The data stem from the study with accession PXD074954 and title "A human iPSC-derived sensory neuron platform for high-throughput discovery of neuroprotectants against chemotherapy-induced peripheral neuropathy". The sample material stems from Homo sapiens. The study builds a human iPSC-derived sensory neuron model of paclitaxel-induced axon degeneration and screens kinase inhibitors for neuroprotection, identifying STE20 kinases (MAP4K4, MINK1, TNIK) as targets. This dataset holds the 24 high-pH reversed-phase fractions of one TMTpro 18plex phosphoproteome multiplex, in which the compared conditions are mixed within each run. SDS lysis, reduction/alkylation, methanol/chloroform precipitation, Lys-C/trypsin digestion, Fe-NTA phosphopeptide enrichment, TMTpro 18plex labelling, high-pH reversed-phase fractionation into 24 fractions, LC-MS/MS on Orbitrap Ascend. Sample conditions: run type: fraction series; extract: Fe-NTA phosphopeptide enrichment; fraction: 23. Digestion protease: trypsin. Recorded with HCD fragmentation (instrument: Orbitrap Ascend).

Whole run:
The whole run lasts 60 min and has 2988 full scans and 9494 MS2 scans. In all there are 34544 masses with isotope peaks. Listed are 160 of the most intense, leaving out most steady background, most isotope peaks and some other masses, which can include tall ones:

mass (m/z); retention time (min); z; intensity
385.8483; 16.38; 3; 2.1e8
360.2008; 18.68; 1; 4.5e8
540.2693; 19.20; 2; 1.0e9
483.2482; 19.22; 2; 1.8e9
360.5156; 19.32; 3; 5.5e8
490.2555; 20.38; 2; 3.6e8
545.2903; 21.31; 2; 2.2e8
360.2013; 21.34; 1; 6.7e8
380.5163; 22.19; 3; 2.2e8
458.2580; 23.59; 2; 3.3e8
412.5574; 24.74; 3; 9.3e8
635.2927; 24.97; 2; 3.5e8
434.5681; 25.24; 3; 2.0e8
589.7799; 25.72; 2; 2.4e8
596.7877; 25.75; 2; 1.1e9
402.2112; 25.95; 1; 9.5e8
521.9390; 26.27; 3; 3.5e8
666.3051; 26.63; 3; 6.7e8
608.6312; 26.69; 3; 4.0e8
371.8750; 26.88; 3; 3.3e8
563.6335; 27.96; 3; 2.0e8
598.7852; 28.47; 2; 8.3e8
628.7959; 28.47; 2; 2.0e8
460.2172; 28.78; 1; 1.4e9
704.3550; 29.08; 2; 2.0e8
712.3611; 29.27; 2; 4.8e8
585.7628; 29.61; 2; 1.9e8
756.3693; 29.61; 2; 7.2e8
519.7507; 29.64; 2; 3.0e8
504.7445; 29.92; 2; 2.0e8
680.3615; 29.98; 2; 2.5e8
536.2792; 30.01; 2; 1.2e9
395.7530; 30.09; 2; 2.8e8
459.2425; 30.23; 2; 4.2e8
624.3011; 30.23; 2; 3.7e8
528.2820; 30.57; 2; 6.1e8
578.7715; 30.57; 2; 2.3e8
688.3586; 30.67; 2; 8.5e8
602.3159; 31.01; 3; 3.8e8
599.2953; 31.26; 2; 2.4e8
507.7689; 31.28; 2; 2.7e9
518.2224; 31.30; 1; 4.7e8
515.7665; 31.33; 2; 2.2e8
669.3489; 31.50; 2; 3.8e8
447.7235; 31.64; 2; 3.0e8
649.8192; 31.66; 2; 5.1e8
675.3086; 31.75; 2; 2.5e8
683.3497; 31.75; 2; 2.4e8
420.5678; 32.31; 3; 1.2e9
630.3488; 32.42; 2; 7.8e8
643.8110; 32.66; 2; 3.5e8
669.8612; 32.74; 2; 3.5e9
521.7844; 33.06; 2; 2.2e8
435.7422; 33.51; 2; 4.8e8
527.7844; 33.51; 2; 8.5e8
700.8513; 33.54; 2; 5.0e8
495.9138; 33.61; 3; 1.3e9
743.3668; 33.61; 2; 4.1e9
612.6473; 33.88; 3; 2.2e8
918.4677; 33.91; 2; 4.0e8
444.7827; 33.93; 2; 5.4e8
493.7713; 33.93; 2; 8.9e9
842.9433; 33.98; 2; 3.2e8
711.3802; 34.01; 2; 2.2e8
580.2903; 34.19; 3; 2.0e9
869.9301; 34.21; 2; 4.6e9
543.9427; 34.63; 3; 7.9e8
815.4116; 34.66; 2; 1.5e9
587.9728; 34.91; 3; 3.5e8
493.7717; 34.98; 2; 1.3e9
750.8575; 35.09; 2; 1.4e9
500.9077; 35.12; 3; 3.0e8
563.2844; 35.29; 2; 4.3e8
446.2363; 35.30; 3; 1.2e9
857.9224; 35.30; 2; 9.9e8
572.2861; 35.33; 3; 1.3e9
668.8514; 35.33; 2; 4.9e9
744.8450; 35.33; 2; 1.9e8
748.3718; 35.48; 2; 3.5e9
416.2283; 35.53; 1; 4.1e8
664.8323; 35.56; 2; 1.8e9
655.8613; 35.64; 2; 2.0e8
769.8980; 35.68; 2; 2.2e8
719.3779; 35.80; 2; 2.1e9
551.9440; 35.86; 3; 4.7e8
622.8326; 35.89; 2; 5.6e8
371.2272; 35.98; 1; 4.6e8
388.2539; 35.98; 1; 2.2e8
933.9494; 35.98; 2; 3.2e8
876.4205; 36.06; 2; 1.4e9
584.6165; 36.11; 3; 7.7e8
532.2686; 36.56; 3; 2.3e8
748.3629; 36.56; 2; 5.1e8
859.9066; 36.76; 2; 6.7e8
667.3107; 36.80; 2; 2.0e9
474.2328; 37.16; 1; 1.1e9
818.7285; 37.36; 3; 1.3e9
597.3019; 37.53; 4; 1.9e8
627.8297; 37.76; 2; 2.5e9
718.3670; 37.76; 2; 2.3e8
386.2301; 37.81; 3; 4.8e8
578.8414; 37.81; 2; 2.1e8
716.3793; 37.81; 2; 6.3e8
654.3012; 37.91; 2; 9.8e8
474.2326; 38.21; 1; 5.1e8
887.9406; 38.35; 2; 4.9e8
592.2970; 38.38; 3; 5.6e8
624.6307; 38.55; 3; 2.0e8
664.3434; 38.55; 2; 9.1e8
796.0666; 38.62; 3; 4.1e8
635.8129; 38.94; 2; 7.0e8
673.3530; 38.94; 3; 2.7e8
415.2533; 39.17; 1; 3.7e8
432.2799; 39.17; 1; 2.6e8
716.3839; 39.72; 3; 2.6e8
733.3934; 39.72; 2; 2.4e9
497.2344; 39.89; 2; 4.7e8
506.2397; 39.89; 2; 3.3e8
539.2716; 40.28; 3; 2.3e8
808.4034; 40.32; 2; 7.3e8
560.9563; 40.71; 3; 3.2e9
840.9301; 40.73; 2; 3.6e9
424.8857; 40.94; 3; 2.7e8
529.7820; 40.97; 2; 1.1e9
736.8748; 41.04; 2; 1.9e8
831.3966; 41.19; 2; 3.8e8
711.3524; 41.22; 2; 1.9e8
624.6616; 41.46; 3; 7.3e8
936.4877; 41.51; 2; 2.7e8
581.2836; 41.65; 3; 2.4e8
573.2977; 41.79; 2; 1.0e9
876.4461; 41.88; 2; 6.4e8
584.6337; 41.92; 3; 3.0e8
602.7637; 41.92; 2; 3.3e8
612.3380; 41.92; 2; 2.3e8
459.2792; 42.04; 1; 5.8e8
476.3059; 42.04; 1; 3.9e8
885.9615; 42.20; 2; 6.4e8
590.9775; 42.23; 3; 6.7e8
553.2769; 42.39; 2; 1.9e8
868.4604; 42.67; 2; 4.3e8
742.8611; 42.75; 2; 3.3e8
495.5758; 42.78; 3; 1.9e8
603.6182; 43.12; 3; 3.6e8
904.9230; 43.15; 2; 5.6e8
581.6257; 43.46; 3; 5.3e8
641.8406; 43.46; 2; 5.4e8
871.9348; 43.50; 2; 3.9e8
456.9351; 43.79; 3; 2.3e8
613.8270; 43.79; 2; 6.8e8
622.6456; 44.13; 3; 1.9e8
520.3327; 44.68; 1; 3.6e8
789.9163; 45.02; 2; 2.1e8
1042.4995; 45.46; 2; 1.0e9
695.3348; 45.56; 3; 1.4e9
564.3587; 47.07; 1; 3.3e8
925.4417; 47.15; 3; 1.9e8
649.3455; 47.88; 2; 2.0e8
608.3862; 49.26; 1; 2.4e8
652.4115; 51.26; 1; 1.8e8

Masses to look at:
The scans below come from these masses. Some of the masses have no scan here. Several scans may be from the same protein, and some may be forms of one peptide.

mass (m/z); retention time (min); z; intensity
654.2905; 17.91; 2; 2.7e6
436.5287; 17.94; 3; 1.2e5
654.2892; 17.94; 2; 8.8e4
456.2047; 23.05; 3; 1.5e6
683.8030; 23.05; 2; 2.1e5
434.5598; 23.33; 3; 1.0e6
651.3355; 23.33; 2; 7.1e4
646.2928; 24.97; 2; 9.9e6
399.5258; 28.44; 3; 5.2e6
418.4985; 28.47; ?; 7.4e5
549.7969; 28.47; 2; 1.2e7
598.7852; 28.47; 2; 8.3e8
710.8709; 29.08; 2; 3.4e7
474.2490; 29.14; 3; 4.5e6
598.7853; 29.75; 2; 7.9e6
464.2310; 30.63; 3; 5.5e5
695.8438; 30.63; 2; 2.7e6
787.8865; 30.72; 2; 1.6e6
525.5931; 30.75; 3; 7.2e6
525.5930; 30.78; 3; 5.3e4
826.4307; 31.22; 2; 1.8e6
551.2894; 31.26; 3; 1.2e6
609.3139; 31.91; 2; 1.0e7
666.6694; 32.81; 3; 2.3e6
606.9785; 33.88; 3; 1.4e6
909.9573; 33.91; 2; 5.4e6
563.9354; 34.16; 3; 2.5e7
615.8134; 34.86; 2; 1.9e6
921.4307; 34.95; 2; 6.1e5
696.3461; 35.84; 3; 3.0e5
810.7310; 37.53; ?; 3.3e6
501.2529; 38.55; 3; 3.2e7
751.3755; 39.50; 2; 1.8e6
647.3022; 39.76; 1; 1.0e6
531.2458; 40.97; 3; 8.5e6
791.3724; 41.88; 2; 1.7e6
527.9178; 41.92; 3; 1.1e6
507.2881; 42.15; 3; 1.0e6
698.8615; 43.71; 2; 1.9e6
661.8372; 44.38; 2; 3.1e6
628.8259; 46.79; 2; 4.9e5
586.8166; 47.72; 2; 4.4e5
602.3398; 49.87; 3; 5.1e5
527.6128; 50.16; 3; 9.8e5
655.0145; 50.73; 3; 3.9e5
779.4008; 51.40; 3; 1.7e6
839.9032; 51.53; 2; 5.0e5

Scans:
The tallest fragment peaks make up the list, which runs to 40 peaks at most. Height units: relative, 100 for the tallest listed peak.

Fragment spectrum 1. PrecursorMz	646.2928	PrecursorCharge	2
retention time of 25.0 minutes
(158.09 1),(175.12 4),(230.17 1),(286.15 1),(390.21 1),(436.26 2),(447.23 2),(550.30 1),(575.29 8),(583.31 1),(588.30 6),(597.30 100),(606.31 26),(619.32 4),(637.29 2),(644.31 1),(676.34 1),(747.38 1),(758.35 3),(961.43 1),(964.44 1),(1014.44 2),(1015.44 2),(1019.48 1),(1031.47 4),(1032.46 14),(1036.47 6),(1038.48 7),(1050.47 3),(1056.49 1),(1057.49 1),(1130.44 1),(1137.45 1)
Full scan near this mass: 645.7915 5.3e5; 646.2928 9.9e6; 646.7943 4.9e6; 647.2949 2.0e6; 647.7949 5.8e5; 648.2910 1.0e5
Suggested sequence: [+304.2071]-MNS[+79.9663]GAGSGAR (confidence 99%)
Source protein: Probable E3 ubiquitin-protein ligase HERC1 (HERC1, Q15751)
Peak assignments: y1-17 at 158.09 | y1 at 175.12 | y3-17 at 286.15 | y4 at 390.21 | b1 at 436.26 | y5 at 447.23 | b2 at 550.30 | y7 at 575.29 | precursor-98(2+) at 597.30 | b3-98 at 619.32 | precursor-18(2+) at 637.29 | y8-98 at 644.31 | b4-98 at 676.34 | b5-98 at 747.38 | y9-98 at 758.35 | b9-98 at 1019.48

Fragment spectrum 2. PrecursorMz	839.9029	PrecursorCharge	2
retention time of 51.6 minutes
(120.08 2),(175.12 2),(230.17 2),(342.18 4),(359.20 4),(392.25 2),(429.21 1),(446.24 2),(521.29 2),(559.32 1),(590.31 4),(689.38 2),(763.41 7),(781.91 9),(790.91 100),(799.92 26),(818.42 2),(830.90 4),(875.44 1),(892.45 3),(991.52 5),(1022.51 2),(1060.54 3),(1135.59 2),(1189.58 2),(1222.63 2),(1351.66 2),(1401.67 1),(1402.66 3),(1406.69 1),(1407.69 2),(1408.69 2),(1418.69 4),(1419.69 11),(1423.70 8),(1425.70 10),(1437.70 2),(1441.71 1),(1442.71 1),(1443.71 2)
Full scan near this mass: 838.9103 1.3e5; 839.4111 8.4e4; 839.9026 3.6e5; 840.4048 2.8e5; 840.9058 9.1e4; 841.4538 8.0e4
Suggested sequence: [+304.2071]-SES[+79.9663]VEGFLSPSR (confidence 99%)
Source protein: Calmodulin-regulated spectrin-associated protein 2 (CAMSAP2, Q08AD1)
Peak assignments: imm. F at 120.08 | y1 at 175.12 | y3-17 at 342.18 | y3 at 359.20 | b1 at 392.25 | y4-17 at 429.21 | y4 at 446.24 | b2 at 521.29 | y5 at 559.32 | b3-98 at 590.31 | b4-98 at 689.38 | y7 at 763.41 | precursor-98(2+) at 790.91 | b5-98 at 818.42 | precursor-18(2+) at 830.90 | b6-98 at 875.44 | y8 at 892.45 | y9 at 991.52 | b7-98 at 1022.51 | y10-98 at 1060.54 | b8-98 at 1135.59 | y11-98 at 1189.58 | b9-98 at 1222.63

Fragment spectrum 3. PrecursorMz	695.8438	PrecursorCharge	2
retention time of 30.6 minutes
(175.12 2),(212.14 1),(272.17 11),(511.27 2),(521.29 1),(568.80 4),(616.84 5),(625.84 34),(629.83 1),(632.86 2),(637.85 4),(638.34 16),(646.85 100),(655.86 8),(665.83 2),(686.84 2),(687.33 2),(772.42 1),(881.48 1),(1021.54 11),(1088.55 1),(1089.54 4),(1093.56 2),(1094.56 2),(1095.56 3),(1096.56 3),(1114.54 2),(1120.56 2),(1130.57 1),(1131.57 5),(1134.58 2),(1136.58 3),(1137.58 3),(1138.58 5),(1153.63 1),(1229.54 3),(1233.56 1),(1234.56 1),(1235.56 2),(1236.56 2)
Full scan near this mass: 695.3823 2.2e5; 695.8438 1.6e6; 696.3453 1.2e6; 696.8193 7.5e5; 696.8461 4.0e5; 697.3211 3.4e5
Suggested sequence: [+304.2071]-SEGFRAS[+79.9663]PR (confidence 99%)
Source protein: Isoform 6 of Dystonin (DST, Q03001-11)
Peak assignments: y1 at 175.12 | y2 at 272.17 | b7-98(2+) at 511.27 | b2 at 521.29 | precursor-98(2+) at 646.85 | precursor-18(2+) at 686.84 | precursor-17(2+) at 687.33 | y7-98 at 772.42 | b5 at 881.48 | b7-98 at 1021.54

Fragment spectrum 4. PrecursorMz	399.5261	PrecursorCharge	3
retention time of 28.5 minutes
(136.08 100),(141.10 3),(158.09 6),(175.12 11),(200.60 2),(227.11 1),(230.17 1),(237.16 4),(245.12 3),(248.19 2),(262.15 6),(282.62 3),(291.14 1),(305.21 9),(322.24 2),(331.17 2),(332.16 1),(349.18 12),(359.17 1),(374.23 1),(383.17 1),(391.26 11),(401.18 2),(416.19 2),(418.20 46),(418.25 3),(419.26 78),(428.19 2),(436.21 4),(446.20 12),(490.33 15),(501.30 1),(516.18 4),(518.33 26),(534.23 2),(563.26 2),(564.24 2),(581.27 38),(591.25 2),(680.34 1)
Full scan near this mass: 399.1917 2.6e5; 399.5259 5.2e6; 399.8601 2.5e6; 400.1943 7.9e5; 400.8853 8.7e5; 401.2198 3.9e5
Suggested sequence: [+304.2071]-NVYS[+79.9663]SSR (confidence 99%)
Source protein: Serine/arginine-rich splicing factor 10 (SRSF10, O75494)
Peak assignments: imm. Y at 136.08 | y1-17 at 158.09 | y1 at 175.12 | y2-17 at 245.12 | y2 at 262.15 | y5-98(2+) at 291.14 | whole tag at 305.21 | y3-18 at 331.17 | y3-17 at 332.16 | y3 at 349.18 | a1 at 391.26 | y4-98 at 418.20 | b1 at 419.26 | a2 at 490.33 | b2-17 at 501.30 | y4 at 516.18 | b2 at 518.33 | y5-98 at 581.27 | y6-98 at 680.34

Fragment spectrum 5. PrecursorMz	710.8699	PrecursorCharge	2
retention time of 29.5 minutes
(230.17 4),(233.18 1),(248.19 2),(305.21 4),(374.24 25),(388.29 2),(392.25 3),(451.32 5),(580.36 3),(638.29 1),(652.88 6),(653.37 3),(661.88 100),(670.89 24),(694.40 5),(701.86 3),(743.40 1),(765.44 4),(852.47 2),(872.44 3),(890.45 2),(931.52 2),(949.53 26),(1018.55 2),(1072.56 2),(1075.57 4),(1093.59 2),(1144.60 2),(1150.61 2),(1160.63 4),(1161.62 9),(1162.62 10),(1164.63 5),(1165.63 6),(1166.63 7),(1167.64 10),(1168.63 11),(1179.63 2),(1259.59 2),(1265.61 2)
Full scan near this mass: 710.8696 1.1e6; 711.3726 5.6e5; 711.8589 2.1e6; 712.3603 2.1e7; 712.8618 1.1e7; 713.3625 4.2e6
Suggested sequence: [+304.2071]-S[+79.9663]PSANEK[+304.2071] (confidence 99%)
Source protein: F-BAR and double SH3 domains protein 2 (FCHSD2, O94868)
Peak assignments: whole tag at 305.21 | y1 at 451.32 | y2 at 580.36 | b3-18 at 638.29 | precursor-98(2+) at 661.88 | y3 at 694.40 | precursor-18(2+) at 701.86 | b5-98 at 743.40 | y4 at 765.44 | y5 at 852.47 | b6-98 at 872.44 | y6-18 at 931.52 | y6 at 949.53

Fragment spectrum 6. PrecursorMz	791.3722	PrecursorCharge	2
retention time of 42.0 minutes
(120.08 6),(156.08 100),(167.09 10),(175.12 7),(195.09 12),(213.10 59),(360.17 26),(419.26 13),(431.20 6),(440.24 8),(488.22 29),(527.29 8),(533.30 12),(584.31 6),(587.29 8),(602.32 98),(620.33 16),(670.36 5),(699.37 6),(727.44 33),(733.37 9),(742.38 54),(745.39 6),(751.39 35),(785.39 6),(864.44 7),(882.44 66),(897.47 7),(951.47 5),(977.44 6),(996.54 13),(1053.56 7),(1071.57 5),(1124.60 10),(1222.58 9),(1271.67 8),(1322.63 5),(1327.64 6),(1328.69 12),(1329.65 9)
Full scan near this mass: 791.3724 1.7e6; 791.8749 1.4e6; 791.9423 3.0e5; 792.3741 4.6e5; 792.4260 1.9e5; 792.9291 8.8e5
Suggested sequence: [+304.2071]-NNS[+79.9663]PPTVGAFGH (confidence 99%)
Source protein: Ankyrin repeat and LEM domain-containing protein 2 (ANKLE2, Q86XL3)
Peak assignments: imm. F at 120.08 | y1 at 156.08 | y2-18 at 195.09 | y2 at 213.10 | y3 at 360.17 | b1 at 419.26 | y4 at 431.20 | y5 at 488.22 | b2 at 533.30 | y6 at 587.29 | b3-98 at 602.32 | b4-98 at 699.37 | precursor-98(2+) at 742.38 | y8 at 785.39 | y9-18 at 864.44 | y9 at 882.44 | b6-98 at 897.47 | y10-98 at 951.47 | b6-18 at 977.44 | b7-98 at 996.54 | b8-98 at 1053.56 | b9-98 at 1124.60 | b9 at 1222.58 | b10-98 at 1271.67 | b11-98 at 1328.69

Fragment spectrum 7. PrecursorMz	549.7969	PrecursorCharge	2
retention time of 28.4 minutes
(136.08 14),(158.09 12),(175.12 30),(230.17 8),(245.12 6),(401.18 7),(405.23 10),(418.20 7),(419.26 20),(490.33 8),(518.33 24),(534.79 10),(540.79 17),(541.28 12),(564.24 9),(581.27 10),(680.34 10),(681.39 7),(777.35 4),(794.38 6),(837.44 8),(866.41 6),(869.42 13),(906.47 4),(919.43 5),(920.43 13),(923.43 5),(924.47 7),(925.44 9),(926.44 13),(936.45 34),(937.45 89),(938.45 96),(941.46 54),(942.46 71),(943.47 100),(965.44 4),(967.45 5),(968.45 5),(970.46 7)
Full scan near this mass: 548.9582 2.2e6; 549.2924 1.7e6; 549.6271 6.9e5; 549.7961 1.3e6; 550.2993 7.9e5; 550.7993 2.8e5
Suggested sequence: [+304.2071]-NVYS[-18.0106]SSR (confidence 45%) / [+304.2071]-NVYSS[-18.0106]SR (confidence 40%) / something else (confidence 15%)
Same sequence; the site is what is uncertain.
Source protein: Serine/arginine-rich splicing factor 10 (SRSF10, O75494)
Peak assignments for the first candidate: imm. Y at 136.08 | y1-17 at 158.09 | y1 at 175.12 | y2-17 at 245.12 | y4-17 at 401.18 | y4 at 418.20 | b1 at 419.26 | a2 at 490.33 | b2 at 518.33 | precursor-18(2+) at 540.79 | precursor-17(2+) at 541.28 | y5-17 at 564.24 | y5 at 581.27 | y6 at 680.34 | b3 at 681.39 | b5 at 837.44 | b6-18 at 906.47 | b6 at 924.47

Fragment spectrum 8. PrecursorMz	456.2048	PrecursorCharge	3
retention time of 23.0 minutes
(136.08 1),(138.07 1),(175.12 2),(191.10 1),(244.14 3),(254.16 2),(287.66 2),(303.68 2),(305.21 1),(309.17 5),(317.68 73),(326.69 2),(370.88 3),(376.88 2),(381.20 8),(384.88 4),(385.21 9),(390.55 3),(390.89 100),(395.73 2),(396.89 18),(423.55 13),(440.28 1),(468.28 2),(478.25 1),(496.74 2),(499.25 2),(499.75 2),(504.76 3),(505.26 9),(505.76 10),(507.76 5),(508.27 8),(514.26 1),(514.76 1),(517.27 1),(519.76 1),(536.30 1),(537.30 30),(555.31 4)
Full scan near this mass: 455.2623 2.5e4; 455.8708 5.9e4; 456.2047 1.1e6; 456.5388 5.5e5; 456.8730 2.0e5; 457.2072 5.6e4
Suggested sequence: [+304.2071]-YS[+79.9663]PRHS[+79.9663]R (confidence 99%)
Source protein: Serine/arginine-rich splicing factor 1 (SRSF1, Q07955)
Peak assignments: imm. Y at 136.08 | y1 at 175.12 | y3-98(2+) at 191.10 | y2-98 at 244.14 | whole tag at 305.21 | y5-98(2+) at 317.68 | y3-98 at 381.20 | b4-98(2+) at 395.73 | precursor-98(3+) at 423.55 | a1 at 440.28 | b1 at 468.28 | b2-98 at 537.30

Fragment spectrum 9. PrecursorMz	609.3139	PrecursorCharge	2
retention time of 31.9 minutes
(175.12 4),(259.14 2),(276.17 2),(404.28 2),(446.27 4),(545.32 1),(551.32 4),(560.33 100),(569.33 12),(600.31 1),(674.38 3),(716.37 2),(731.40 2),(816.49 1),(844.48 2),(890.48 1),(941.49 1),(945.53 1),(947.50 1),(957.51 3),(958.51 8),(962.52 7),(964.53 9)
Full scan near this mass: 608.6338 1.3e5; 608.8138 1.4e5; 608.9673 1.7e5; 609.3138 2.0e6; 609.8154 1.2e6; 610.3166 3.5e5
Suggested sequence: [+304.2071]-VSNS[+79.9663]GITR (confidence 60%) / [+304.2071]-VS[+79.9663]NSGITR (confidence 40%)
Same sequence; the site is what is uncertain.
Source protein: T-complex protein 1 subunit delta (CCT4, P50991)
Peak assignments for the first candidate: y1 at 175.12 | y2-17 at 259.14 | y2 at 276.17 | b1 at 404.28 | y4 at 446.27 | precursor-98(2+) at 560.33 | precursor-18(2+) at 600.31 | b4-98 at 674.38 | y7-98 at 716.37 | b5-98 at 731.40 | b6-98 at 844.48 | b7-98 at 945.53

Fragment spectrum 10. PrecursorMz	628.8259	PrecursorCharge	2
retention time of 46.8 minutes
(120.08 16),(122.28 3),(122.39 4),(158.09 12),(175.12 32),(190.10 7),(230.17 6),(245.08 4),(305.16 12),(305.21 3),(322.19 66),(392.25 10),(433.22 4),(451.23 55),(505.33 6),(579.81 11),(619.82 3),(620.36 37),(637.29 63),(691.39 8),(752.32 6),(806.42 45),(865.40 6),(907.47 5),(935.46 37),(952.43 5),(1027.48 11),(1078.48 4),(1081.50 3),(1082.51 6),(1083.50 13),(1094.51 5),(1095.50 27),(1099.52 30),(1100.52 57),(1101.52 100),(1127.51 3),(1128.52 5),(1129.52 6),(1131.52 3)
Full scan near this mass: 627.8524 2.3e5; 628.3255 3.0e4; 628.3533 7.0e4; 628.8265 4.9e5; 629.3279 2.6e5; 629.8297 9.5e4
Suggested sequence: [+304.2071]-SLDADEFR (confidence 99%)
Source protein: Calcyphosin (CAPS, Q13938)
Peak assignments: imm. F at 120.08 | y1-17 at 158.09 | y1 at 175.12 | int DE at 245.08 | y2-17 at 305.16 | whole tag at 305.21 | y2 at 322.19 | b1 at 392.25 | y3-18 at 433.22 | y3 at 451.23 | b2 at 505.33 | precursor-18(2+) at 619.82 | b3 at 620.36 | y5 at 637.29 | b4 at 691.39 | y6 at 752.32 | b5 at 806.42 | y7 at 865.40 | a6 at 907.47 | b6 at 935.46

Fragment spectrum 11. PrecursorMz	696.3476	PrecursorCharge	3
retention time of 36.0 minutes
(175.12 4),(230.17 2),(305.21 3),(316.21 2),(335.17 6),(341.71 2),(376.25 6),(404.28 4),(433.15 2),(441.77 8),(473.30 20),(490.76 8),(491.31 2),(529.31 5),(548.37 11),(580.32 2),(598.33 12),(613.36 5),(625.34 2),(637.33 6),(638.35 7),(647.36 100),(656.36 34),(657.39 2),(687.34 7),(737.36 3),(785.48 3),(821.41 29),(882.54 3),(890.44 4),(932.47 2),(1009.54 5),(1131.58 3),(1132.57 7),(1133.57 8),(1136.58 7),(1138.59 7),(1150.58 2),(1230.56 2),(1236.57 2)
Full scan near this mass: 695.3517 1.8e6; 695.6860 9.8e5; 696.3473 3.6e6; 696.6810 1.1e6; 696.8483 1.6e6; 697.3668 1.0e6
Suggested sequence: [+304.2071]-APAS[+79.9663]PGAGNPPGT[+79.9663]PK[+304.2071] (confidence 99%)
Source protein: Zinc finger protein 608 (ZNF608, Q9ULD9)
Peak assignments: whole tag at 305.21 | y3-98(2+) at 316.21 | b1 at 376.25 | int PAS[+79.9663]P at 433.15 | y6-98(2+) at 441.77 | b2 at 473.30 | y6(2+) at 490.76 | y2 at 548.37 | b4-98 at 613.36 | y5-98 at 785.48 | y6-98 at 882.54 | b9-98 at 1009.54 | y8-18 at 1133.57

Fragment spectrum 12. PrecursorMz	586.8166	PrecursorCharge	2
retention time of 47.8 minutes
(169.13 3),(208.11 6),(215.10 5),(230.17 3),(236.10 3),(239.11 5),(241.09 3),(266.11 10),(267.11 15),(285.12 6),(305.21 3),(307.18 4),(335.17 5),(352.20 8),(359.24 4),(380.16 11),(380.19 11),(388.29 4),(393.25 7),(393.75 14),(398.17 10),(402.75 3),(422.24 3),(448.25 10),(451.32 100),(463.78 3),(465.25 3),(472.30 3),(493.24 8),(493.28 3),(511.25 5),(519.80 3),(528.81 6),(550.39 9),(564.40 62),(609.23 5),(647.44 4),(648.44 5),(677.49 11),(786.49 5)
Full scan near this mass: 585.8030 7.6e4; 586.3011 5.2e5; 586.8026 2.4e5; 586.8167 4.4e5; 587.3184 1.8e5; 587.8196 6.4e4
Suggested sequence: [+42.0106]-ATS[+79.9663]NLLK[+304.2071] (confidence 95%) / [+42.0106]-AT[+79.9663]SNLLK[+304.2071] (confidence 5%)
Same sequence; the site is what is uncertain.
Source protein: Cullin-5 (CUL5, Q93034)
Peak assignments for the first candidate: b2 at 215.10 | whole tag at 305.21 | b4-98 at 398.17 | y1 at 451.32 | b5-98 at 511.25 | y2 at 564.40 | b5 at 609.23 | y3 at 677.49

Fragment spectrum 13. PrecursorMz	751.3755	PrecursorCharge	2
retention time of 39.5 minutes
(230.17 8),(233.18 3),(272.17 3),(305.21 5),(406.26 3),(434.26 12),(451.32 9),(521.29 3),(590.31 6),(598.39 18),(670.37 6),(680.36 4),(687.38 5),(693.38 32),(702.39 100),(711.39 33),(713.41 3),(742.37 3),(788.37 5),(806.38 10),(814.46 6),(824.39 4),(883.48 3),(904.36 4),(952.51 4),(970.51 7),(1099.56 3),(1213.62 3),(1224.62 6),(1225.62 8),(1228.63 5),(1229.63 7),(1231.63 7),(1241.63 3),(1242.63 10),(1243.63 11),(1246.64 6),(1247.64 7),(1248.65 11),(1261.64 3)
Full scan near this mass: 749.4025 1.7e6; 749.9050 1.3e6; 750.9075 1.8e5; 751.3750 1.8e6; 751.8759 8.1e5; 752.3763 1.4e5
Suggested sequence: [+304.2071]-ESS[+79.9663]TDFK[+304.2071] (confidence 95%)
Source protein: Sulfate transporter (SLC26A2, P50443)
Peak assignments: whole tag at 305.21 | a1 at 406.26 | b1 at 434.26 | y1 at 451.32 | b2 at 521.29 | b3-98 at 590.31 | y2 at 598.39 | precursor-98(2+) at 702.39 | y3 at 713.41 | precursor-18(2+) at 742.37 | b5-98 at 806.38 | y4 at 814.46 | y5-98 at 883.48 | b5 at 904.36 | y6-98 at 970.51

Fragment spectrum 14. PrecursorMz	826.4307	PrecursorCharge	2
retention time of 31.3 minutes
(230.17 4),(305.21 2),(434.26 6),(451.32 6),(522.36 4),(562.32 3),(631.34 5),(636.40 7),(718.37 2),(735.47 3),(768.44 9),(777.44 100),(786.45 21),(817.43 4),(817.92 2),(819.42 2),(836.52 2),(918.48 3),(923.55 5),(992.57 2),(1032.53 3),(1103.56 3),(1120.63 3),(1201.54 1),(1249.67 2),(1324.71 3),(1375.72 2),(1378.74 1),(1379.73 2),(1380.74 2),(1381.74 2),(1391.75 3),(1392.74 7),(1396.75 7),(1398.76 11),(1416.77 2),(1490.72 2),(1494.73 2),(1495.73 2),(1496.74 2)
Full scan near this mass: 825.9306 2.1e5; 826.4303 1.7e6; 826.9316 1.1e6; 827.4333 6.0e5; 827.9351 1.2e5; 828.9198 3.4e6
Suggested sequence: [+304.2071]-EQS[+79.9663]STVNAK[+304.2071] (confidence 98%)
Source protein: ATP-binding cassette sub-family F member 3 (ABCF3, Q9NUQ8)
Peak assignments: whole tag at 305.21 | b1 at 434.26 | y1 at 451.32 | y2 at 522.36 | b2 at 562.32 | b3-98 at 631.34 | y3 at 636.40 | b4-98 at 718.37 | y4 at 735.47 | precursor-98(2+) at 777.44 | precursor-18(2+) at 817.43 | precursor-17(2+) at 817.92 | b5-98 at 819.42 | y5 at 836.52 | b6-98 at 918.48 | y6 at 923.55 | y7-98 at 992.57 | b7-98 at 1032.53 | b8-98 at 1103.56 | y8-98 at 1120.63 | b8 at 1201.54

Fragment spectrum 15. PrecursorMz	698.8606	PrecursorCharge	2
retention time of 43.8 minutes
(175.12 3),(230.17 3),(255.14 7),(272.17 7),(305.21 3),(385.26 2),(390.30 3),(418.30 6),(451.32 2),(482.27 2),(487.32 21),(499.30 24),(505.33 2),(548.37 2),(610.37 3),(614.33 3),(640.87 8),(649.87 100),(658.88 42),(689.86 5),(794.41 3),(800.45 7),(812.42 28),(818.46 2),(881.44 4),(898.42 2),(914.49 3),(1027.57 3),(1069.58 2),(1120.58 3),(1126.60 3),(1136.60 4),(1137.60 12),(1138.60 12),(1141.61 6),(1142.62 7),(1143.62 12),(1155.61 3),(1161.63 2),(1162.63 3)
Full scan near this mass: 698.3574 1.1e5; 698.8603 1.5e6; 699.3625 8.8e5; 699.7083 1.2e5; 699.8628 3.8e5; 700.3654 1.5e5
Suggested sequence: [+304.2071]-LS[+79.9663]PTDNLPR (confidence 98%)
Source protein: 2',3'-cyclic-nucleotide 3'-phosphodiesterase (CNP, P09543)
Peak assignments: y1 at 175.12 | y2-17 at 255.14 | y2 at 272.17 | whole tag at 305.21 | y3 at 385.26 | a1 at 390.30 | b1 at 418.30 | y4-17 at 482.27 | b2-98 at 487.32 | y4 at 499.30 | y5 at 614.33 | precursor-98(2+) at 649.87 | precursor-18(2+) at 689.86 | y7-18 at 794.41 | b5-98 at 800.45 | y7 at 812.42 | y8-98 at 881.44 | b5 at 898.42 | b6-98 at 914.49 | b7-98 at 1027.57

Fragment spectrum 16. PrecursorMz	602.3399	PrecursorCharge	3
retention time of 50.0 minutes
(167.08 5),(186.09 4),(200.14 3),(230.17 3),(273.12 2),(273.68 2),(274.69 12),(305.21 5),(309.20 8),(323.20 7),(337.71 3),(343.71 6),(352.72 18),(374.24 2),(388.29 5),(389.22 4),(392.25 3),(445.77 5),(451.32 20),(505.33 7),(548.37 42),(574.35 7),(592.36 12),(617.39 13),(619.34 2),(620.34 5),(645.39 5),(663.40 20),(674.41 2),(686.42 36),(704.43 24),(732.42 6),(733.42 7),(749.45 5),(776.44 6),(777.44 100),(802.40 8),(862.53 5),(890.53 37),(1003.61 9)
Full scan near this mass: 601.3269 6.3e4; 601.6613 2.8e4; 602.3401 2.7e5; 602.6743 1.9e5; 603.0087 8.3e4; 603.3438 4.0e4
Suggested sequence: [+304.2071]-SLSANIISS[+79.9663]PK[+304.2071] (confidence 98%)
Source protein: Ubiquitin carboxyl-terminal hydrolase 32 (USP32, Q8NFA0)
Peak assignments: int AN at 186.09 | int SAN at 273.12 | y2(2+) at 274.69 | whole tag at 305.21 | y3-98(2+) at 309.20 | y4-98(2+) at 352.72 | b1 at 392.25 | y1 at 451.32 | b2 at 505.33 | y2 at 548.37 | b3-18 at 574.35 | b3 at 592.36 | y3-98 at 617.39 | b4-18 at 645.39 | b4 at 663.40 | y4-98 at 704.43 | a5 at 749.45 | b5 at 777.44 | y4 at 802.40 | a6 at 862.53 | b6 at 890.53 | b7 at 1003.61

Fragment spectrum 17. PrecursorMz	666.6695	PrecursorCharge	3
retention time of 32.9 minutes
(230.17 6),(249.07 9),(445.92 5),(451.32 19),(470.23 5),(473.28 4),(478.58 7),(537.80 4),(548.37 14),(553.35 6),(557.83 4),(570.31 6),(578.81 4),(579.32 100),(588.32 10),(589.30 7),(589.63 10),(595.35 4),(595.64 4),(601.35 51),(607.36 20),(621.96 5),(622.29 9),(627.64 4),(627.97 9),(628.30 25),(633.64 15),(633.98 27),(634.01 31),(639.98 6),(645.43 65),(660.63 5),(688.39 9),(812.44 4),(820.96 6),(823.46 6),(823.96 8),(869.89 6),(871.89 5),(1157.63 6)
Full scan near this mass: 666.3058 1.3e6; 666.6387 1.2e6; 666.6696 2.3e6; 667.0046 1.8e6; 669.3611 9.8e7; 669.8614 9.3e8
Suggested sequence: [+304.2071]-T[+79.9663]VNSTRET[+79.9663]PPK[+304.2071] (confidence 65%) / [+304.2071]-TVNS[+79.9663]TRET[+79.9663]PPK[+304.2071] (confidence 30%)
Same sequence; the site is what is uncertain.
Source protein: Heterochromatin protein 1-binding protein 3 (HP1BP3, Q5SSJ5)
Peak assignments for the first candidate: y1 at 451.32 | b6-98(2+) at 473.28 | b7-98(2+) at 537.80 | y2 at 548.37 | y7-98(2+) at 557.83 | b3-98 at 601.35 | b8-98(2+) at 628.30 | precursor-98(3+) at 634.01 | y3 at 645.43 | b4-98 at 688.39

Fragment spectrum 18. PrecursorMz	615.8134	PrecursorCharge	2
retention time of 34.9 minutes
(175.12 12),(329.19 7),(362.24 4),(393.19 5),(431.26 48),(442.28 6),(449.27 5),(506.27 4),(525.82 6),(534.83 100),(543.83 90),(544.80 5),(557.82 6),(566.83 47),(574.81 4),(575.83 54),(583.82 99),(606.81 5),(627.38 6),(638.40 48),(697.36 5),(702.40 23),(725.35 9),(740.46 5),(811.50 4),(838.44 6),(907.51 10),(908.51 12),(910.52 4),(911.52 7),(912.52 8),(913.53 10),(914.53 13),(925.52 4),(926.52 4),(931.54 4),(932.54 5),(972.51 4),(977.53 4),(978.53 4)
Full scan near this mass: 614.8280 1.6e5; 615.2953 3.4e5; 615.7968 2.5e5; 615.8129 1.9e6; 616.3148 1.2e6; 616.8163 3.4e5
Suggested sequence: [+304.2071]-GS[+79.9663]PVLAM[+15.9949]R (confidence 99%)
Source protein: Striated muscle preferentially expressed protein kinase (SPEG, Q15772)
Peak assignments: y1 at 175.12 | y3-64 at 329.19 | b1 at 362.24 | y3 at 393.19 | b2-98 at 431.26 | y4-64 at 442.28 | y4 at 506.27 | precursor-98(2+) at 566.83 | precursor-64(2+) at 583.82 | precursor-18(2+) at 606.81 | b4-98 at 627.38 | y6-64 at 638.40 | a4 at 697.36 | y6 at 702.40 | b4 at 725.35 | b5-98 at 740.46 | b6-98 at 811.50 | b5 at 838.44

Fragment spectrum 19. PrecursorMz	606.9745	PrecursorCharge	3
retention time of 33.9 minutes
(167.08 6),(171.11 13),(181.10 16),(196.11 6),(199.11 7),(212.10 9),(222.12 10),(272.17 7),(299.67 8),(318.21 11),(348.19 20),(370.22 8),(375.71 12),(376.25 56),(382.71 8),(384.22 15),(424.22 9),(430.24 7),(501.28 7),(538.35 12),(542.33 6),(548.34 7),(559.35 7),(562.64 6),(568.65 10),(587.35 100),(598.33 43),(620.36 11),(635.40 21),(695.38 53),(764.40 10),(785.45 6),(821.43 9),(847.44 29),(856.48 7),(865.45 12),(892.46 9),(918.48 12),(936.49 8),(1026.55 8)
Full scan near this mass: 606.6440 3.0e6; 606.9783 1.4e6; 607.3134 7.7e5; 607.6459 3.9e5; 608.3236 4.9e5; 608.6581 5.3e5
Suggested sequence: [+304.2071]-APNPTATS[+79.9663]PPASAPR (confidence 95%)
Source protein: Coiled-coil domain-containing protein 71 (CCDC71, Q8IV32)
Peak assignments: int PT-28 at 171.11 | int PT-18 at 181.10 | int PT at 199.11 | int PN at 212.10 | y2 at 272.17 | y6(2+) at 299.67 | y7(2+) at 348.19 | b1 at 376.25 | y8-98(2+) at 382.71 | y4 at 430.24 | y5 at 501.28 | a3 at 559.35 | b3 at 587.35 | y6 at 598.33 | y7 at 695.38 | y8-98 at 764.40 | b5 at 785.45 | b6 at 856.48 | y9-98 at 865.45 | y10-98 at 936.49 | b8-98 at 1026.55

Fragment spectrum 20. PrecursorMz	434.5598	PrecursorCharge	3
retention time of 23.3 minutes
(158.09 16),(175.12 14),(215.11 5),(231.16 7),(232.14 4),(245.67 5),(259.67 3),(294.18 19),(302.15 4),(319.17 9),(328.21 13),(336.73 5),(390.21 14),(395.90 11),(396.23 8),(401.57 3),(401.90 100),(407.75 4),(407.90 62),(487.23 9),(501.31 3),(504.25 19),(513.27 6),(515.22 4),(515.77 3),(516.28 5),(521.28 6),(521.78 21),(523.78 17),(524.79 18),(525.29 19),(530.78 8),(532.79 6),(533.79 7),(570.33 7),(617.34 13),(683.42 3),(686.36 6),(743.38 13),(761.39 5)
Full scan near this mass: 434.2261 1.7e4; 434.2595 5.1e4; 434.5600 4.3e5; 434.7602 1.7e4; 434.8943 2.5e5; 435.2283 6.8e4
Suggested sequence: [+304.2071]-RGS[+79.9663]LNASGR (confidence 99%)
Source protein: Zinc finger protein 608 (ZNF608, Q9ULD9)
Peak assignments: y1-17 at 158.09 | y1 at 175.12 | y2-17 at 215.11 | b1(2+) at 231.16 | y2 at 232.14 | b2(2+) at 259.67 | b3-98(2+) at 294.18 | y3-17 at 302.15 | y3 at 319.17 | y4 at 390.21 | precursor-98(3+) at 401.90 | b5-98(2+) at 407.75 | y5-17 at 487.23 | b2-17 at 501.31 | y5 at 504.25 | y6 at 617.34 | y7-98 at 686.36 | y8-98 at 743.38

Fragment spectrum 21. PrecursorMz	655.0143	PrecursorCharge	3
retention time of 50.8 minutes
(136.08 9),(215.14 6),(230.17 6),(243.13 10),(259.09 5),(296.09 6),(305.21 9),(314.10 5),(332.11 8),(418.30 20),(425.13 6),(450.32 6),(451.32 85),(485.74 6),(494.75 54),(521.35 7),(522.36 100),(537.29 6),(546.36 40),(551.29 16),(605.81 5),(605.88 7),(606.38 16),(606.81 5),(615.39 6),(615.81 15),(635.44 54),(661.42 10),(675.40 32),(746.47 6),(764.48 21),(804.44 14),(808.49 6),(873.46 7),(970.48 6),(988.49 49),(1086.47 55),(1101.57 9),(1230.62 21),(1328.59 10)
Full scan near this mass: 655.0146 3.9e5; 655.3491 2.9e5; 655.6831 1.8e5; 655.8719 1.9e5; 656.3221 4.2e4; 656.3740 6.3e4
Suggested sequence: [+304.2071]-LQEES[+79.9663]DLELAK[+304.2071] (confidence 99%)
Source protein: Eukaryotic translation initiation factor 3 subunit J (EIF3J, O75822)
Peak assignments: int LE-28 at 215.14 | int LE at 243.13 | int EE at 259.09 | whole tag at 305.21 | b1 at 418.30 | y1 at 451.32 | y2 at 522.36 | b2 at 546.36 | y3 at 635.44 | b3 at 675.40 | y4-18 at 746.47 | y4 at 764.48 | b4 at 804.44 | b5-98 at 873.46 | b6-98 at 988.49 | b6 at 1086.47 | b7-98 at 1101.57 | b8-98 at 1230.62 | b8 at 1328.59

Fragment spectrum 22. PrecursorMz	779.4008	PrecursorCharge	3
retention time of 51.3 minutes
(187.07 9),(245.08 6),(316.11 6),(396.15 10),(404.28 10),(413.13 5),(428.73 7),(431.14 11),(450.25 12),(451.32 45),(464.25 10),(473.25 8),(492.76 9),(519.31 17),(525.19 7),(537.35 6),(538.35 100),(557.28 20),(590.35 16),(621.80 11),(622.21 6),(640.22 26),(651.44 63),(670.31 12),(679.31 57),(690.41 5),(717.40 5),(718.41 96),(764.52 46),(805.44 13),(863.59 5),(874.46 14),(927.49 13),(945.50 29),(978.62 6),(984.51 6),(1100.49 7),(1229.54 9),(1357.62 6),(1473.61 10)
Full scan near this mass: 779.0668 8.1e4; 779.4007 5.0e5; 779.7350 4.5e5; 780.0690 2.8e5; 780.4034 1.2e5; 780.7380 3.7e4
Suggested sequence: [+304.2071]-VDAQSS[+79.9663]AGEEDVLLSK[+304.2071] (confidence 98%)
Source protein: Ubiquitin carboxyl-terminal hydrolase 32 (USP32, Q8NFA0)
Peak assignments: int DA at 187.07 | int ED at 245.08 | int GEE at 316.11 | b1 at 404.28 | int GEED at 431.14 | y1 at 451.32 | b2 at 519.31 | y2 at 538.35 | b3 at 590.35 | y3 at 651.44 | a4 at 690.41 | b4 at 718.41 | y4 at 764.52 | b5 at 805.44 | y5 at 863.59 | b6-98 at 874.46 | b7-98 at 945.50 | y6 at 978.62 | b8 at 1100.49 | b9 at 1229.54 | b11 at 1473.61

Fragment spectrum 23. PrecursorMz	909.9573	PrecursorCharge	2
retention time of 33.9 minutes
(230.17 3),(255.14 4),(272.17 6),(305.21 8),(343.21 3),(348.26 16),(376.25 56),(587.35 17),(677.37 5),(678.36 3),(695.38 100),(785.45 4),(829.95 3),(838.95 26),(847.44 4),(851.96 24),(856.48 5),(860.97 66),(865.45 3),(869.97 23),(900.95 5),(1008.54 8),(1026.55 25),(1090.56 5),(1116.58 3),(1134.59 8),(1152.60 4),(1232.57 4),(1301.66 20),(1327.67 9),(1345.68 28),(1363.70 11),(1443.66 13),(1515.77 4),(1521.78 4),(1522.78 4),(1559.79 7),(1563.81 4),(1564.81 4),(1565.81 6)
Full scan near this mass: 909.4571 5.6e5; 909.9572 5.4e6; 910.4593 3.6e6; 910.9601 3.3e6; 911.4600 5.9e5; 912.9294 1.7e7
Same neutral mass as scan 19, in a different charge state and at about the same time. The peaks in common include that scan's b1, b3, b5, b6, y2 and y7.
Suggested sequence: [+304.2071]-APNPTATS[+79.9663]PPASAPR (confidence 95%) / [+304.2071]-APNPTAT[+79.9663]SPPASAPR (confidence 5%)
Same sequence; the site is what is uncertain.
Source protein: Coiled-coil domain-containing protein 71 (CCDC71, Q8IV32)
Peak assignments for the first candidate: y2-17 at 255.14 | y2 at 272.17 | whole tag at 305.21 | y3 at 343.21 | a1 at 348.26 | b1 at 376.25 | b3 at 587.35 | y7-18 at 677.37 | y7-17 at 678.36 | y7 at 695.38 | b5 at 785.45 | b6 at 856.48 | precursor-98(2+) at 860.97 | y9-98 at 865.45 | precursor-18(2+) at 900.95 | b8-98 at 1026.55 | y12-98 at 1134.59 | y12 at 1232.57 | y14-98 at 1345.68 | y14 at 1443.66

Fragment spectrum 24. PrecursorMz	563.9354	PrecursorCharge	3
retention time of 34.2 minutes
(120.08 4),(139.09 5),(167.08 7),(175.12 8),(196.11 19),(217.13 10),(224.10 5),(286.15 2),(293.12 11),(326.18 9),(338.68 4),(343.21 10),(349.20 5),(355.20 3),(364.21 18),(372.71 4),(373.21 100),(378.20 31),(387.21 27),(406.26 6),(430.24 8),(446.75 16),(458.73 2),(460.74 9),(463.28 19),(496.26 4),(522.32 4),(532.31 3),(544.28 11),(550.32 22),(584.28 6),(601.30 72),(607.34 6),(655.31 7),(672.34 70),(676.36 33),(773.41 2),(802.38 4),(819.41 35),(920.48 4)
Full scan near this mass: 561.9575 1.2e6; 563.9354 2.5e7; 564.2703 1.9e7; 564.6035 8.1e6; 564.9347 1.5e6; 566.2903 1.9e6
Suggested sequence: [+304.2071]-TGSGS[+79.9663]PFAGNSPAR (confidence 99%)
Source protein: Zinc finger CCCH domain-containing protein 4 (ZC3H4, Q9UPT8)
Peak assignments: imm. F at 120.08 | y1 at 175.12 | y3-17 at 326.18 | y3 at 343.21 | b1 at 406.26 | y4 at 430.24 | y9(2+) at 458.73 | b2 at 463.28 | a3 at 522.32 | b3-18 at 532.31 | y5 at 544.28 | b3 at 550.32 | y6-17 at 584.28 | y6 at 601.30 | b4 at 607.34 | y7-17 at 655.31 | y7 at 672.34 | b5-98 at 676.36 | b6-98 at 773.41 | y8-17 at 802.38 | y8 at 819.41 | b7-98 at 920.48

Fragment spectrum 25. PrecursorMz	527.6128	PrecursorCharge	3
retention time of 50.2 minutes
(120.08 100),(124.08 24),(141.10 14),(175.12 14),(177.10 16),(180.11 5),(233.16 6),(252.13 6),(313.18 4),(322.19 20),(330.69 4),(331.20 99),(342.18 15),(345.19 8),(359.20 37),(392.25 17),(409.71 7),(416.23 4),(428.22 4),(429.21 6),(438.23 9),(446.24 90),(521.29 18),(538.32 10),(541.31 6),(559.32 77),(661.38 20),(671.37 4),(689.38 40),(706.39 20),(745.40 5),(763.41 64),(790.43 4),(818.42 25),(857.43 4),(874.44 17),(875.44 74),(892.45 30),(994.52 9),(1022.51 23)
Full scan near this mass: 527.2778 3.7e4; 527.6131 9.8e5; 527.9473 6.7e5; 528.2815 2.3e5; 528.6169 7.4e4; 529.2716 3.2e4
Relative to scan 2, the neutral mass is about 97.97 Da lighter. The peaks in common include scan 2's b1, b2, y1, y3, y4, y5, y7 and y8.
Suggested sequence: [+304.2071]-SES[-18.0106]VEGFLSPSR (confidence 90%)
Source protein: Calmodulin-regulated spectrin-associated protein 2 (CAMSAP2, Q08AD1)
Peak assignments: imm. F at 120.08 | y1 at 175.12 | y3(2+) at 180.11 | y3-17 at 342.18 | y3 at 359.20 | b1 at 392.25 | y4-18 at 428.22 | y4-17 at 429.21 | y4 at 446.24 | b2 at 521.29 | y5-18 at 541.31 | y5 at 559.32 | a4 at 661.38 | b4-18 at 671.37 | b4 at 689.38 | y6 at 706.39 | y7-18 at 745.40 | y7 at 763.41 | a5 at 790.43 | b5 at 818.42 | b6-18 at 857.43 | y8-18 at 874.44 | b6 at 875.44 | y8 at 892.45 | a7 at 994.52 | b7 at 1022.51

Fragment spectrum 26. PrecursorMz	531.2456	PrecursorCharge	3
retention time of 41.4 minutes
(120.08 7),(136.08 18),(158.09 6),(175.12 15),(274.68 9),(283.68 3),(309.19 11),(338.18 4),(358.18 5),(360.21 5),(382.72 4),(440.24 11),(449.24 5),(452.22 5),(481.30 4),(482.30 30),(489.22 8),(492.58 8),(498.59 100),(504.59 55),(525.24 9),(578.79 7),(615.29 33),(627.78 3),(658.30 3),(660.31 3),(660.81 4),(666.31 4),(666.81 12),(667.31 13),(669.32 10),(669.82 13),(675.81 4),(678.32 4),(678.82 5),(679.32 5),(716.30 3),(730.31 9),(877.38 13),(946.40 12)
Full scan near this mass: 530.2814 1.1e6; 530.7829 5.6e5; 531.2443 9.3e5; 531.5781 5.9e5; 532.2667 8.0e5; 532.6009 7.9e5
Suggested sequence: [+304.2071]-SRS[+79.9663]FDYNYR (confidence 95%)
Source protein: Serine/arginine-rich splicing factor 10 (SRSF10, O75494)
Peak assignments: imm. F at 120.08 | imm. Y at 136.08 | y1-17 at 158.09 | y1 at 175.12 | b2(2+) at 274.68 | b3-98(2+) at 309.19 | y2 at 338.18 | b3(2+) at 358.18 | b4-98(2+) at 382.72 | b5-98(2+) at 440.24 | y3 at 452.22 | b5(2+) at 489.22 | precursor-98(3+) at 498.59 | precursor-18(3+) at 525.24 | b7-98(2+) at 578.79 | y4 at 615.29 | b7(2+) at 627.78 | y5 at 730.31 | y6 at 877.38 | y7-98 at 946.40

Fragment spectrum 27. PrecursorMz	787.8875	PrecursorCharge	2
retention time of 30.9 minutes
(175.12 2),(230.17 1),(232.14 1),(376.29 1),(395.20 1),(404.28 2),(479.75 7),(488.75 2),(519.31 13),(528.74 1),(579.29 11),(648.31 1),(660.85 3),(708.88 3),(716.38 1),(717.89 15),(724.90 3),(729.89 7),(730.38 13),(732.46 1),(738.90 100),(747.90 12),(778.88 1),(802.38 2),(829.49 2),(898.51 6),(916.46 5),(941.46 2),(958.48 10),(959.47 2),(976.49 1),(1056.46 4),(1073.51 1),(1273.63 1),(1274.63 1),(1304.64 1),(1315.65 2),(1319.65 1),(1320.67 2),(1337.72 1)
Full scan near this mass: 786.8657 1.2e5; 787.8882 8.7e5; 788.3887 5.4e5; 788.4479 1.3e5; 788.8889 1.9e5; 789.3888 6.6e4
Suggested sequence: [+304.2071]-VDGPRS[+79.9663]PSYGR (confidence 99%)
Source protein: Serine/arginine-rich splicing factor 1 (SRSF1, Q07955)
Peak assignments: y1 at 175.12 | y2 at 232.14 | a1 at 376.29 | y3 at 395.20 | b1 at 404.28 | y9-98(2+) at 479.75 | b2 at 519.31 | y5 at 579.29 | y6-98 at 648.31 | precursor-98(2+) at 738.90 | precursor-18(2+) at 778.88 | b5 at 829.49 | b6-98 at 898.51 | y9-98 at 958.48 | y9 at 1056.46 | y10-98 at 1073.51

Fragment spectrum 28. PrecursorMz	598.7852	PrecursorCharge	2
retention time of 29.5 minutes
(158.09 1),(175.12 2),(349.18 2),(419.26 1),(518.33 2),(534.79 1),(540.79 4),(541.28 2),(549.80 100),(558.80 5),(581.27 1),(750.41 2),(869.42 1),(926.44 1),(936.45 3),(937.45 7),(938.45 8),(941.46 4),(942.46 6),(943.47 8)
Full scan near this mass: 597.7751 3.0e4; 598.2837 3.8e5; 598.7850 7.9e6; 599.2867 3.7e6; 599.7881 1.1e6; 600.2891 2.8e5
Same neutral mass as scan 4, in a different charge state. The peaks in common include that scan's b1, b2, y1 and y3.
Suggested sequence: [+304.2071]-NVYS[+79.9663]SSR (confidence 95%)
Source protein: Serine/arginine-rich splicing factor 10 (SRSF10, O75494)
Peak assignments: y1-17 at 158.09 | y1 at 175.12 | y3 at 349.18 | b1 at 419.26 | b2 at 518.33 | precursor-98(2+) at 549.80 | y5-98 at 581.27 | b4-98 at 750.41

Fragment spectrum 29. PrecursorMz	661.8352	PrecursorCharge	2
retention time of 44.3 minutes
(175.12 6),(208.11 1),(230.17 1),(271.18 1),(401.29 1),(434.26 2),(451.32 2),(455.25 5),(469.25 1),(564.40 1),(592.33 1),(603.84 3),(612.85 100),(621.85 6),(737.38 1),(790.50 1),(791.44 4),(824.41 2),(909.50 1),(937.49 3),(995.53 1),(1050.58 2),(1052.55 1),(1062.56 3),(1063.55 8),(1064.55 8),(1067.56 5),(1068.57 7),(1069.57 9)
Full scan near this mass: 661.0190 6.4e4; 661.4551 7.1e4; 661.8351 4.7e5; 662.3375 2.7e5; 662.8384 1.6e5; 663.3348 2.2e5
Suggested sequence: [+304.2071]-EASYS[+79.9663]LIR (confidence 75%) / something else (confidence 25%)
Source protein: Heterochromatin protein 1-binding protein 3 (HP1BP3, Q5SSJ5), if the peptide is right
Peak assignments: y1 at 175.12 | y2-17 at 271.18 | y3 at 401.29 | b1 at 434.26 | b3 at 592.33 | precursor-98(2+) at 612.85 | b4-18 at 737.38 | y7-98 at 791.44 | b5-98 at 824.41 | b6-98 at 937.49 | b7-98 at 1050.58

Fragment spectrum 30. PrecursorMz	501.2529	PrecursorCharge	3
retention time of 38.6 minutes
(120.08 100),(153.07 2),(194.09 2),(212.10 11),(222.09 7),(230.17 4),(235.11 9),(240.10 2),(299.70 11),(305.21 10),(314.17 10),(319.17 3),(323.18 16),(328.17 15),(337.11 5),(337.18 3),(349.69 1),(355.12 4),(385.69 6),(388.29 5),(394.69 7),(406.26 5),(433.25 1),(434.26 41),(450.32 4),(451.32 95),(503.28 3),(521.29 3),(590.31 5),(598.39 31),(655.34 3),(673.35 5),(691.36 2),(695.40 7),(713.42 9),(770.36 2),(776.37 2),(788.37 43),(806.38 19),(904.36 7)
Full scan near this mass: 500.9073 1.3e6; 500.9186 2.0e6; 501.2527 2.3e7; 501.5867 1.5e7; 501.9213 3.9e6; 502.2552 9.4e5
Same neutral mass as scan 13, at another charge. Shared peaks include that scan's b1, b2, b5, y1, y2 and y3.
Suggested sequence: [+304.2071]-ESS[+79.9663]TDFK[+304.2071] (confidence 80%) / [+304.2071]-ESST[+79.9663]DFK[+304.2071] (confidence 15%)
Same sequence; the site is what is uncertain.
Source protein: Sulfate transporter (SLC26A2, P50443)
Peak assignments for the first candidate: imm. F at 120.08 | y2(2+) at 299.70 | whole tag at 305.21 | a1 at 406.26 | b1 at 434.26 | y1 at 451.32 | b2-18 at 503.28 | b2 at 521.29 | b3-98 at 590.31 | y2 at 598.39 | b4-98 at 691.36 | y3-18 at 695.40 | y3 at 713.42 | b5-98 at 806.38 | b5 at 904.36

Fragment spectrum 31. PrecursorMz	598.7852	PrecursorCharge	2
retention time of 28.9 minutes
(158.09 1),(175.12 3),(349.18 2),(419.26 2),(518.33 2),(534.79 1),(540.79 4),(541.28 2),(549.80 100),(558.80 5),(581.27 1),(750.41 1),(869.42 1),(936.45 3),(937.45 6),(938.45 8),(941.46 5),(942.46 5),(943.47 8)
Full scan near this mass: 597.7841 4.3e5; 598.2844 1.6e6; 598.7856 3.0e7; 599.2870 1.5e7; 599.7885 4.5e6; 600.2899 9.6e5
Same precursor as scan 28. Shared peaks include scan 28's b1, b2, y1 and y3.
Suggested sequence: [+304.2071]-NVYS[+79.9663]SSR (confidence 95%)
Source protein: Serine/arginine-rich splicing factor 10 (SRSF10, O75494)
Peak assignments: y1-17 at 158.09 | y1 at 175.12 | y3 at 349.18 | b1 at 419.26 | b2 at 518.33 | precursor-98(2+) at 549.80 | y5-98 at 581.27 | b4-98 at 750.41

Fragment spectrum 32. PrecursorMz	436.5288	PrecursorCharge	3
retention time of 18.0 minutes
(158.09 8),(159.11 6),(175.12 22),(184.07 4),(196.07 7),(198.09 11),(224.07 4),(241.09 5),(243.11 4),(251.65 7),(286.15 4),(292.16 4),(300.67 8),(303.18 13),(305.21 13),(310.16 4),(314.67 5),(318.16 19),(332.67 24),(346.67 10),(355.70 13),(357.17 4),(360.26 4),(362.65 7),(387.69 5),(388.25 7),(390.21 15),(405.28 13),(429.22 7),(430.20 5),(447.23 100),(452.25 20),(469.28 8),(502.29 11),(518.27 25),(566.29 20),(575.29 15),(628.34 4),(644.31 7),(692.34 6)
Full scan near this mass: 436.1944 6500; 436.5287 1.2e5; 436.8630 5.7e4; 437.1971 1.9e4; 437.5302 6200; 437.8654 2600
Compared with scan 1, the neutral mass is about 15.99 Da heavier. Shared peaks include scan 1's y1, y4, y5 and y7. Shifted by that mass: scan 1's b1 to 452.25, b2 to 566.29.
Suggested sequence: [+304.2071]-M[+15.9949]NS[+79.9663]GAGSGAR (confidence 99%)
Source protein: Probable E3 ubiquitin-protein ligase HERC1 (HERC1, Q15751)
Peak assignments: y1-17 at 158.09 | y1 at 175.12 | y3-17 at 286.15 | y3 at 303.18 | whole tag at 305.21 | y4 at 390.21 | y5-18 at 429.22 | y5-17 at 430.20 | y5 at 447.23 | b1 at 452.25 | b2-64 at 502.29 | y6 at 518.27 | b2 at 566.29 | y7 at 575.29 | y8-98 at 644.31 | b4-98 at 692.34

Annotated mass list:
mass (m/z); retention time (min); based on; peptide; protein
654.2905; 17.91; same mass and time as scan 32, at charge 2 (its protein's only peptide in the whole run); [+304.2071]-M[+15.9949]NS[+79.9663]GAGSGAR; HERC1 (rests on one peptide)
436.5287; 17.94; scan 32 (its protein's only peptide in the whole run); [+304.2071]-M[+15.9949]NS[+79.9663]GAGSGAR; HERC1 (rests on one peptide)
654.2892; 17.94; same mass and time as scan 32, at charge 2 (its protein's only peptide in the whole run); [+304.2071]-M[+15.9949]NS[+79.9663]GAGSGAR; HERC1 (rests on one peptide)
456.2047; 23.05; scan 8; [+304.2071]-YS[+79.9663]PRHS[+79.9663]R; SRSF1
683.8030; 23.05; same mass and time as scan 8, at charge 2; [+304.2071]-YS[+79.9663]PRHS[+79.9663]R; SRSF1
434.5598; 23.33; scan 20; [+304.2071]-RGS[+79.9663]LNASGR; ZNF608
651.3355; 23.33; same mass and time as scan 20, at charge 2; [+304.2071]-RGS[+79.9663]LNASGR; ZNF608
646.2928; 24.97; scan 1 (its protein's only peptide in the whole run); [+304.2071]-MNS[+79.9663]GAGSGAR; HERC1 (rests on one peptide)
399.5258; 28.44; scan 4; [+304.2071]-NVYS[+79.9663]SSR; SRSF10
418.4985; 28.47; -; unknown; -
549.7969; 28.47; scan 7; [+304.2071]-NVYS[-18.0106]SSR (site uncertain); SRSF10
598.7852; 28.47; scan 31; [+304.2071]-NVYS[+79.9663]SSR; SRSF10
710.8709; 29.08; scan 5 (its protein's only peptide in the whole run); [+304.2071]-S[+79.9663]PSANEK[+304.2071]; FCHSD2 (rests on one peptide)
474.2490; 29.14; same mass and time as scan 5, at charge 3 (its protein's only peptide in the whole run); [+304.2071]-S[+79.9663]PSANEK[+304.2071]; FCHSD2 (rests on one peptide)
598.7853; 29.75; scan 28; [+304.2071]-NVYS[+79.9663]SSR; SRSF10
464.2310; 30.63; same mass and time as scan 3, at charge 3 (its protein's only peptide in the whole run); [+304.2071]-SEGFRAS[+79.9663]PR; DST (rests on one peptide)
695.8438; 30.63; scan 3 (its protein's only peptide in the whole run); [+304.2071]-SEGFRAS[+79.9663]PR; DST (rests on one peptide)
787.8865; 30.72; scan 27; [+304.2071]-VDGPRS[+79.9663]PSYGR; SRSF1
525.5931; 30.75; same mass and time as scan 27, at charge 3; [+304.2071]-VDGPRS[+79.9663]PSYGR; SRSF1
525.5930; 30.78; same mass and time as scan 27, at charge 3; [+304.2071]-VDGPRS[+79.9663]PSYGR; SRSF1
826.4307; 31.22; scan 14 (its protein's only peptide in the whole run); [+304.2071]-EQS[+79.9663]STVNAK[+304.2071]; ABCF3 (rests on one peptide)
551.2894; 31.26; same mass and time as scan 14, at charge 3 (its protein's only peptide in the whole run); [+304.2071]-EQS[+79.9663]STVNAK[+304.2071]; ABCF3 (rests on one peptide)
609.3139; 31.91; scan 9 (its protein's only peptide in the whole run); [+304.2071]-VSNS[+79.9663]GITR (site uncertain); CCT4 (rests on one peptide)
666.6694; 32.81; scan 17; [+304.2071]-T[+79.9663]VNSTRET[+79.9663]PPK[+304.2071] (site uncertain); HP1BP3
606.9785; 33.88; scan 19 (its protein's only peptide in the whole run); [+304.2071]-APNPTATS[+79.9663]PPASAPR; CCDC71 (rests on one peptide)
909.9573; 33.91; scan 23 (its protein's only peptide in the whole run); [+304.2071]-APNPTATS[+79.9663]PPASAPR (site uncertain); CCDC71 (rests on one peptide)
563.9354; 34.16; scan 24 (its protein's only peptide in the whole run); [+304.2071]-TGSGS[+79.9663]PFAGNSPAR; ZC3H4 (rests on one peptide)
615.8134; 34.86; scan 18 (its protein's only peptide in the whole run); [+304.2071]-GS[+79.9663]PVLAM[+15.9949]R; SPEG (rests on one peptide)
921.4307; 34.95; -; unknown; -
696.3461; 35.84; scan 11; [+304.2071]-APAS[+79.9663]PGAGNPPGT[+79.9663]PK[+304.2071]; ZNF608
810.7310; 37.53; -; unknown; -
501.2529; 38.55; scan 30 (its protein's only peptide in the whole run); [+304.2071]-ESS[+79.9663]TDFK[+304.2071] (site uncertain); SLC26A2 (rests on one peptide)
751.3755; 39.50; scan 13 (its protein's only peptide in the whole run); [+304.2071]-ESS[+79.9663]TDFK[+304.2071]; SLC26A2 (rests on one peptide)
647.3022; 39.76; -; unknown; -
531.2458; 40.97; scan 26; [+304.2071]-SRS[+79.9663]FDYNYR; SRSF10
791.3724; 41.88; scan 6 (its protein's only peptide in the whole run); [+304.2071]-NNS[+79.9663]PPTVGAFGH; ANKLE2 (rests on one peptide)
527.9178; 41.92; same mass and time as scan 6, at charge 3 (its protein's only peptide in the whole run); [+304.2071]-NNS[+79.9663]PPTVGAFGH; ANKLE2 (rests on one peptide)
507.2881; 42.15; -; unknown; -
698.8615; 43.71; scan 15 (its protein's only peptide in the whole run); [+304.2071]-LS[+79.9663]PTDNLPR; CNP (rests on one peptide)
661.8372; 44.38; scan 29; [+304.2071]-EASYS[+79.9663]LIR (uncertain); HP1BP3, if the peptide is right
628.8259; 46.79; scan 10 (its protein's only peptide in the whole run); [+304.2071]-SLDADEFR; CAPS (rests on one peptide)
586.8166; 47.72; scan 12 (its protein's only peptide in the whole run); [+42.0106]-ATS[+79.9663]NLLK[+304.2071] (site uncertain); CUL5 (rests on one peptide)
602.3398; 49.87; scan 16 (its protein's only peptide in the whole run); [+304.2071]-SLSANIISS[+79.9663]PK[+304.2071]; USP32 (rests on one peptide)
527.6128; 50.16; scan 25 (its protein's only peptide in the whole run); [+304.2071]-SES[-18.0106]VEGFLSPSR; CAMSAP2 (rests on one peptide)
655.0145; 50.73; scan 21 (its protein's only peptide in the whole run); [+304.2071]-LQEES[+79.9663]DLELAK[+304.2071]; EIF3J (rests on one peptide)
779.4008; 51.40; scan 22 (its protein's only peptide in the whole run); [+304.2071]-VDAQSS[+79.9663]AGEEDVLLSK[+304.2071]; USP32 (rests on one peptide)
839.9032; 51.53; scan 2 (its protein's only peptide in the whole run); [+304.2071]-SES[+79.9663]VEGFLSPSR; CAMSAP2 (rests on one peptide)

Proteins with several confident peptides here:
- Scans 4, 7, 26, 28 and 31: 2 peptides of Serine/arginine-rich splicing factor 10 (SRSF10, O75494). These scans cover residues 103-109 and 131-139 of its 262 residues.
- Scans 8 and 27: 2 peptides of Serine/arginine-rich splicing factor 1 (SRSF1, Q07955). These scans cover residues 194-204 and 237-243 of its 248 residues.
- Scans 11 and 20: 2 peptides of Zinc finger protein 608 (ZNF608, Q9ULD9). These scans cover residues 471-479 and 624-638 of its 1512 residues.
- Scans 16 and 22: 2 peptides of Ubiquitin carboxyl-terminal hydrolase 32 (USP32, Q8NFA0). These scans cover residues 1345-1360 and 1364-1374 of its 1604 residues.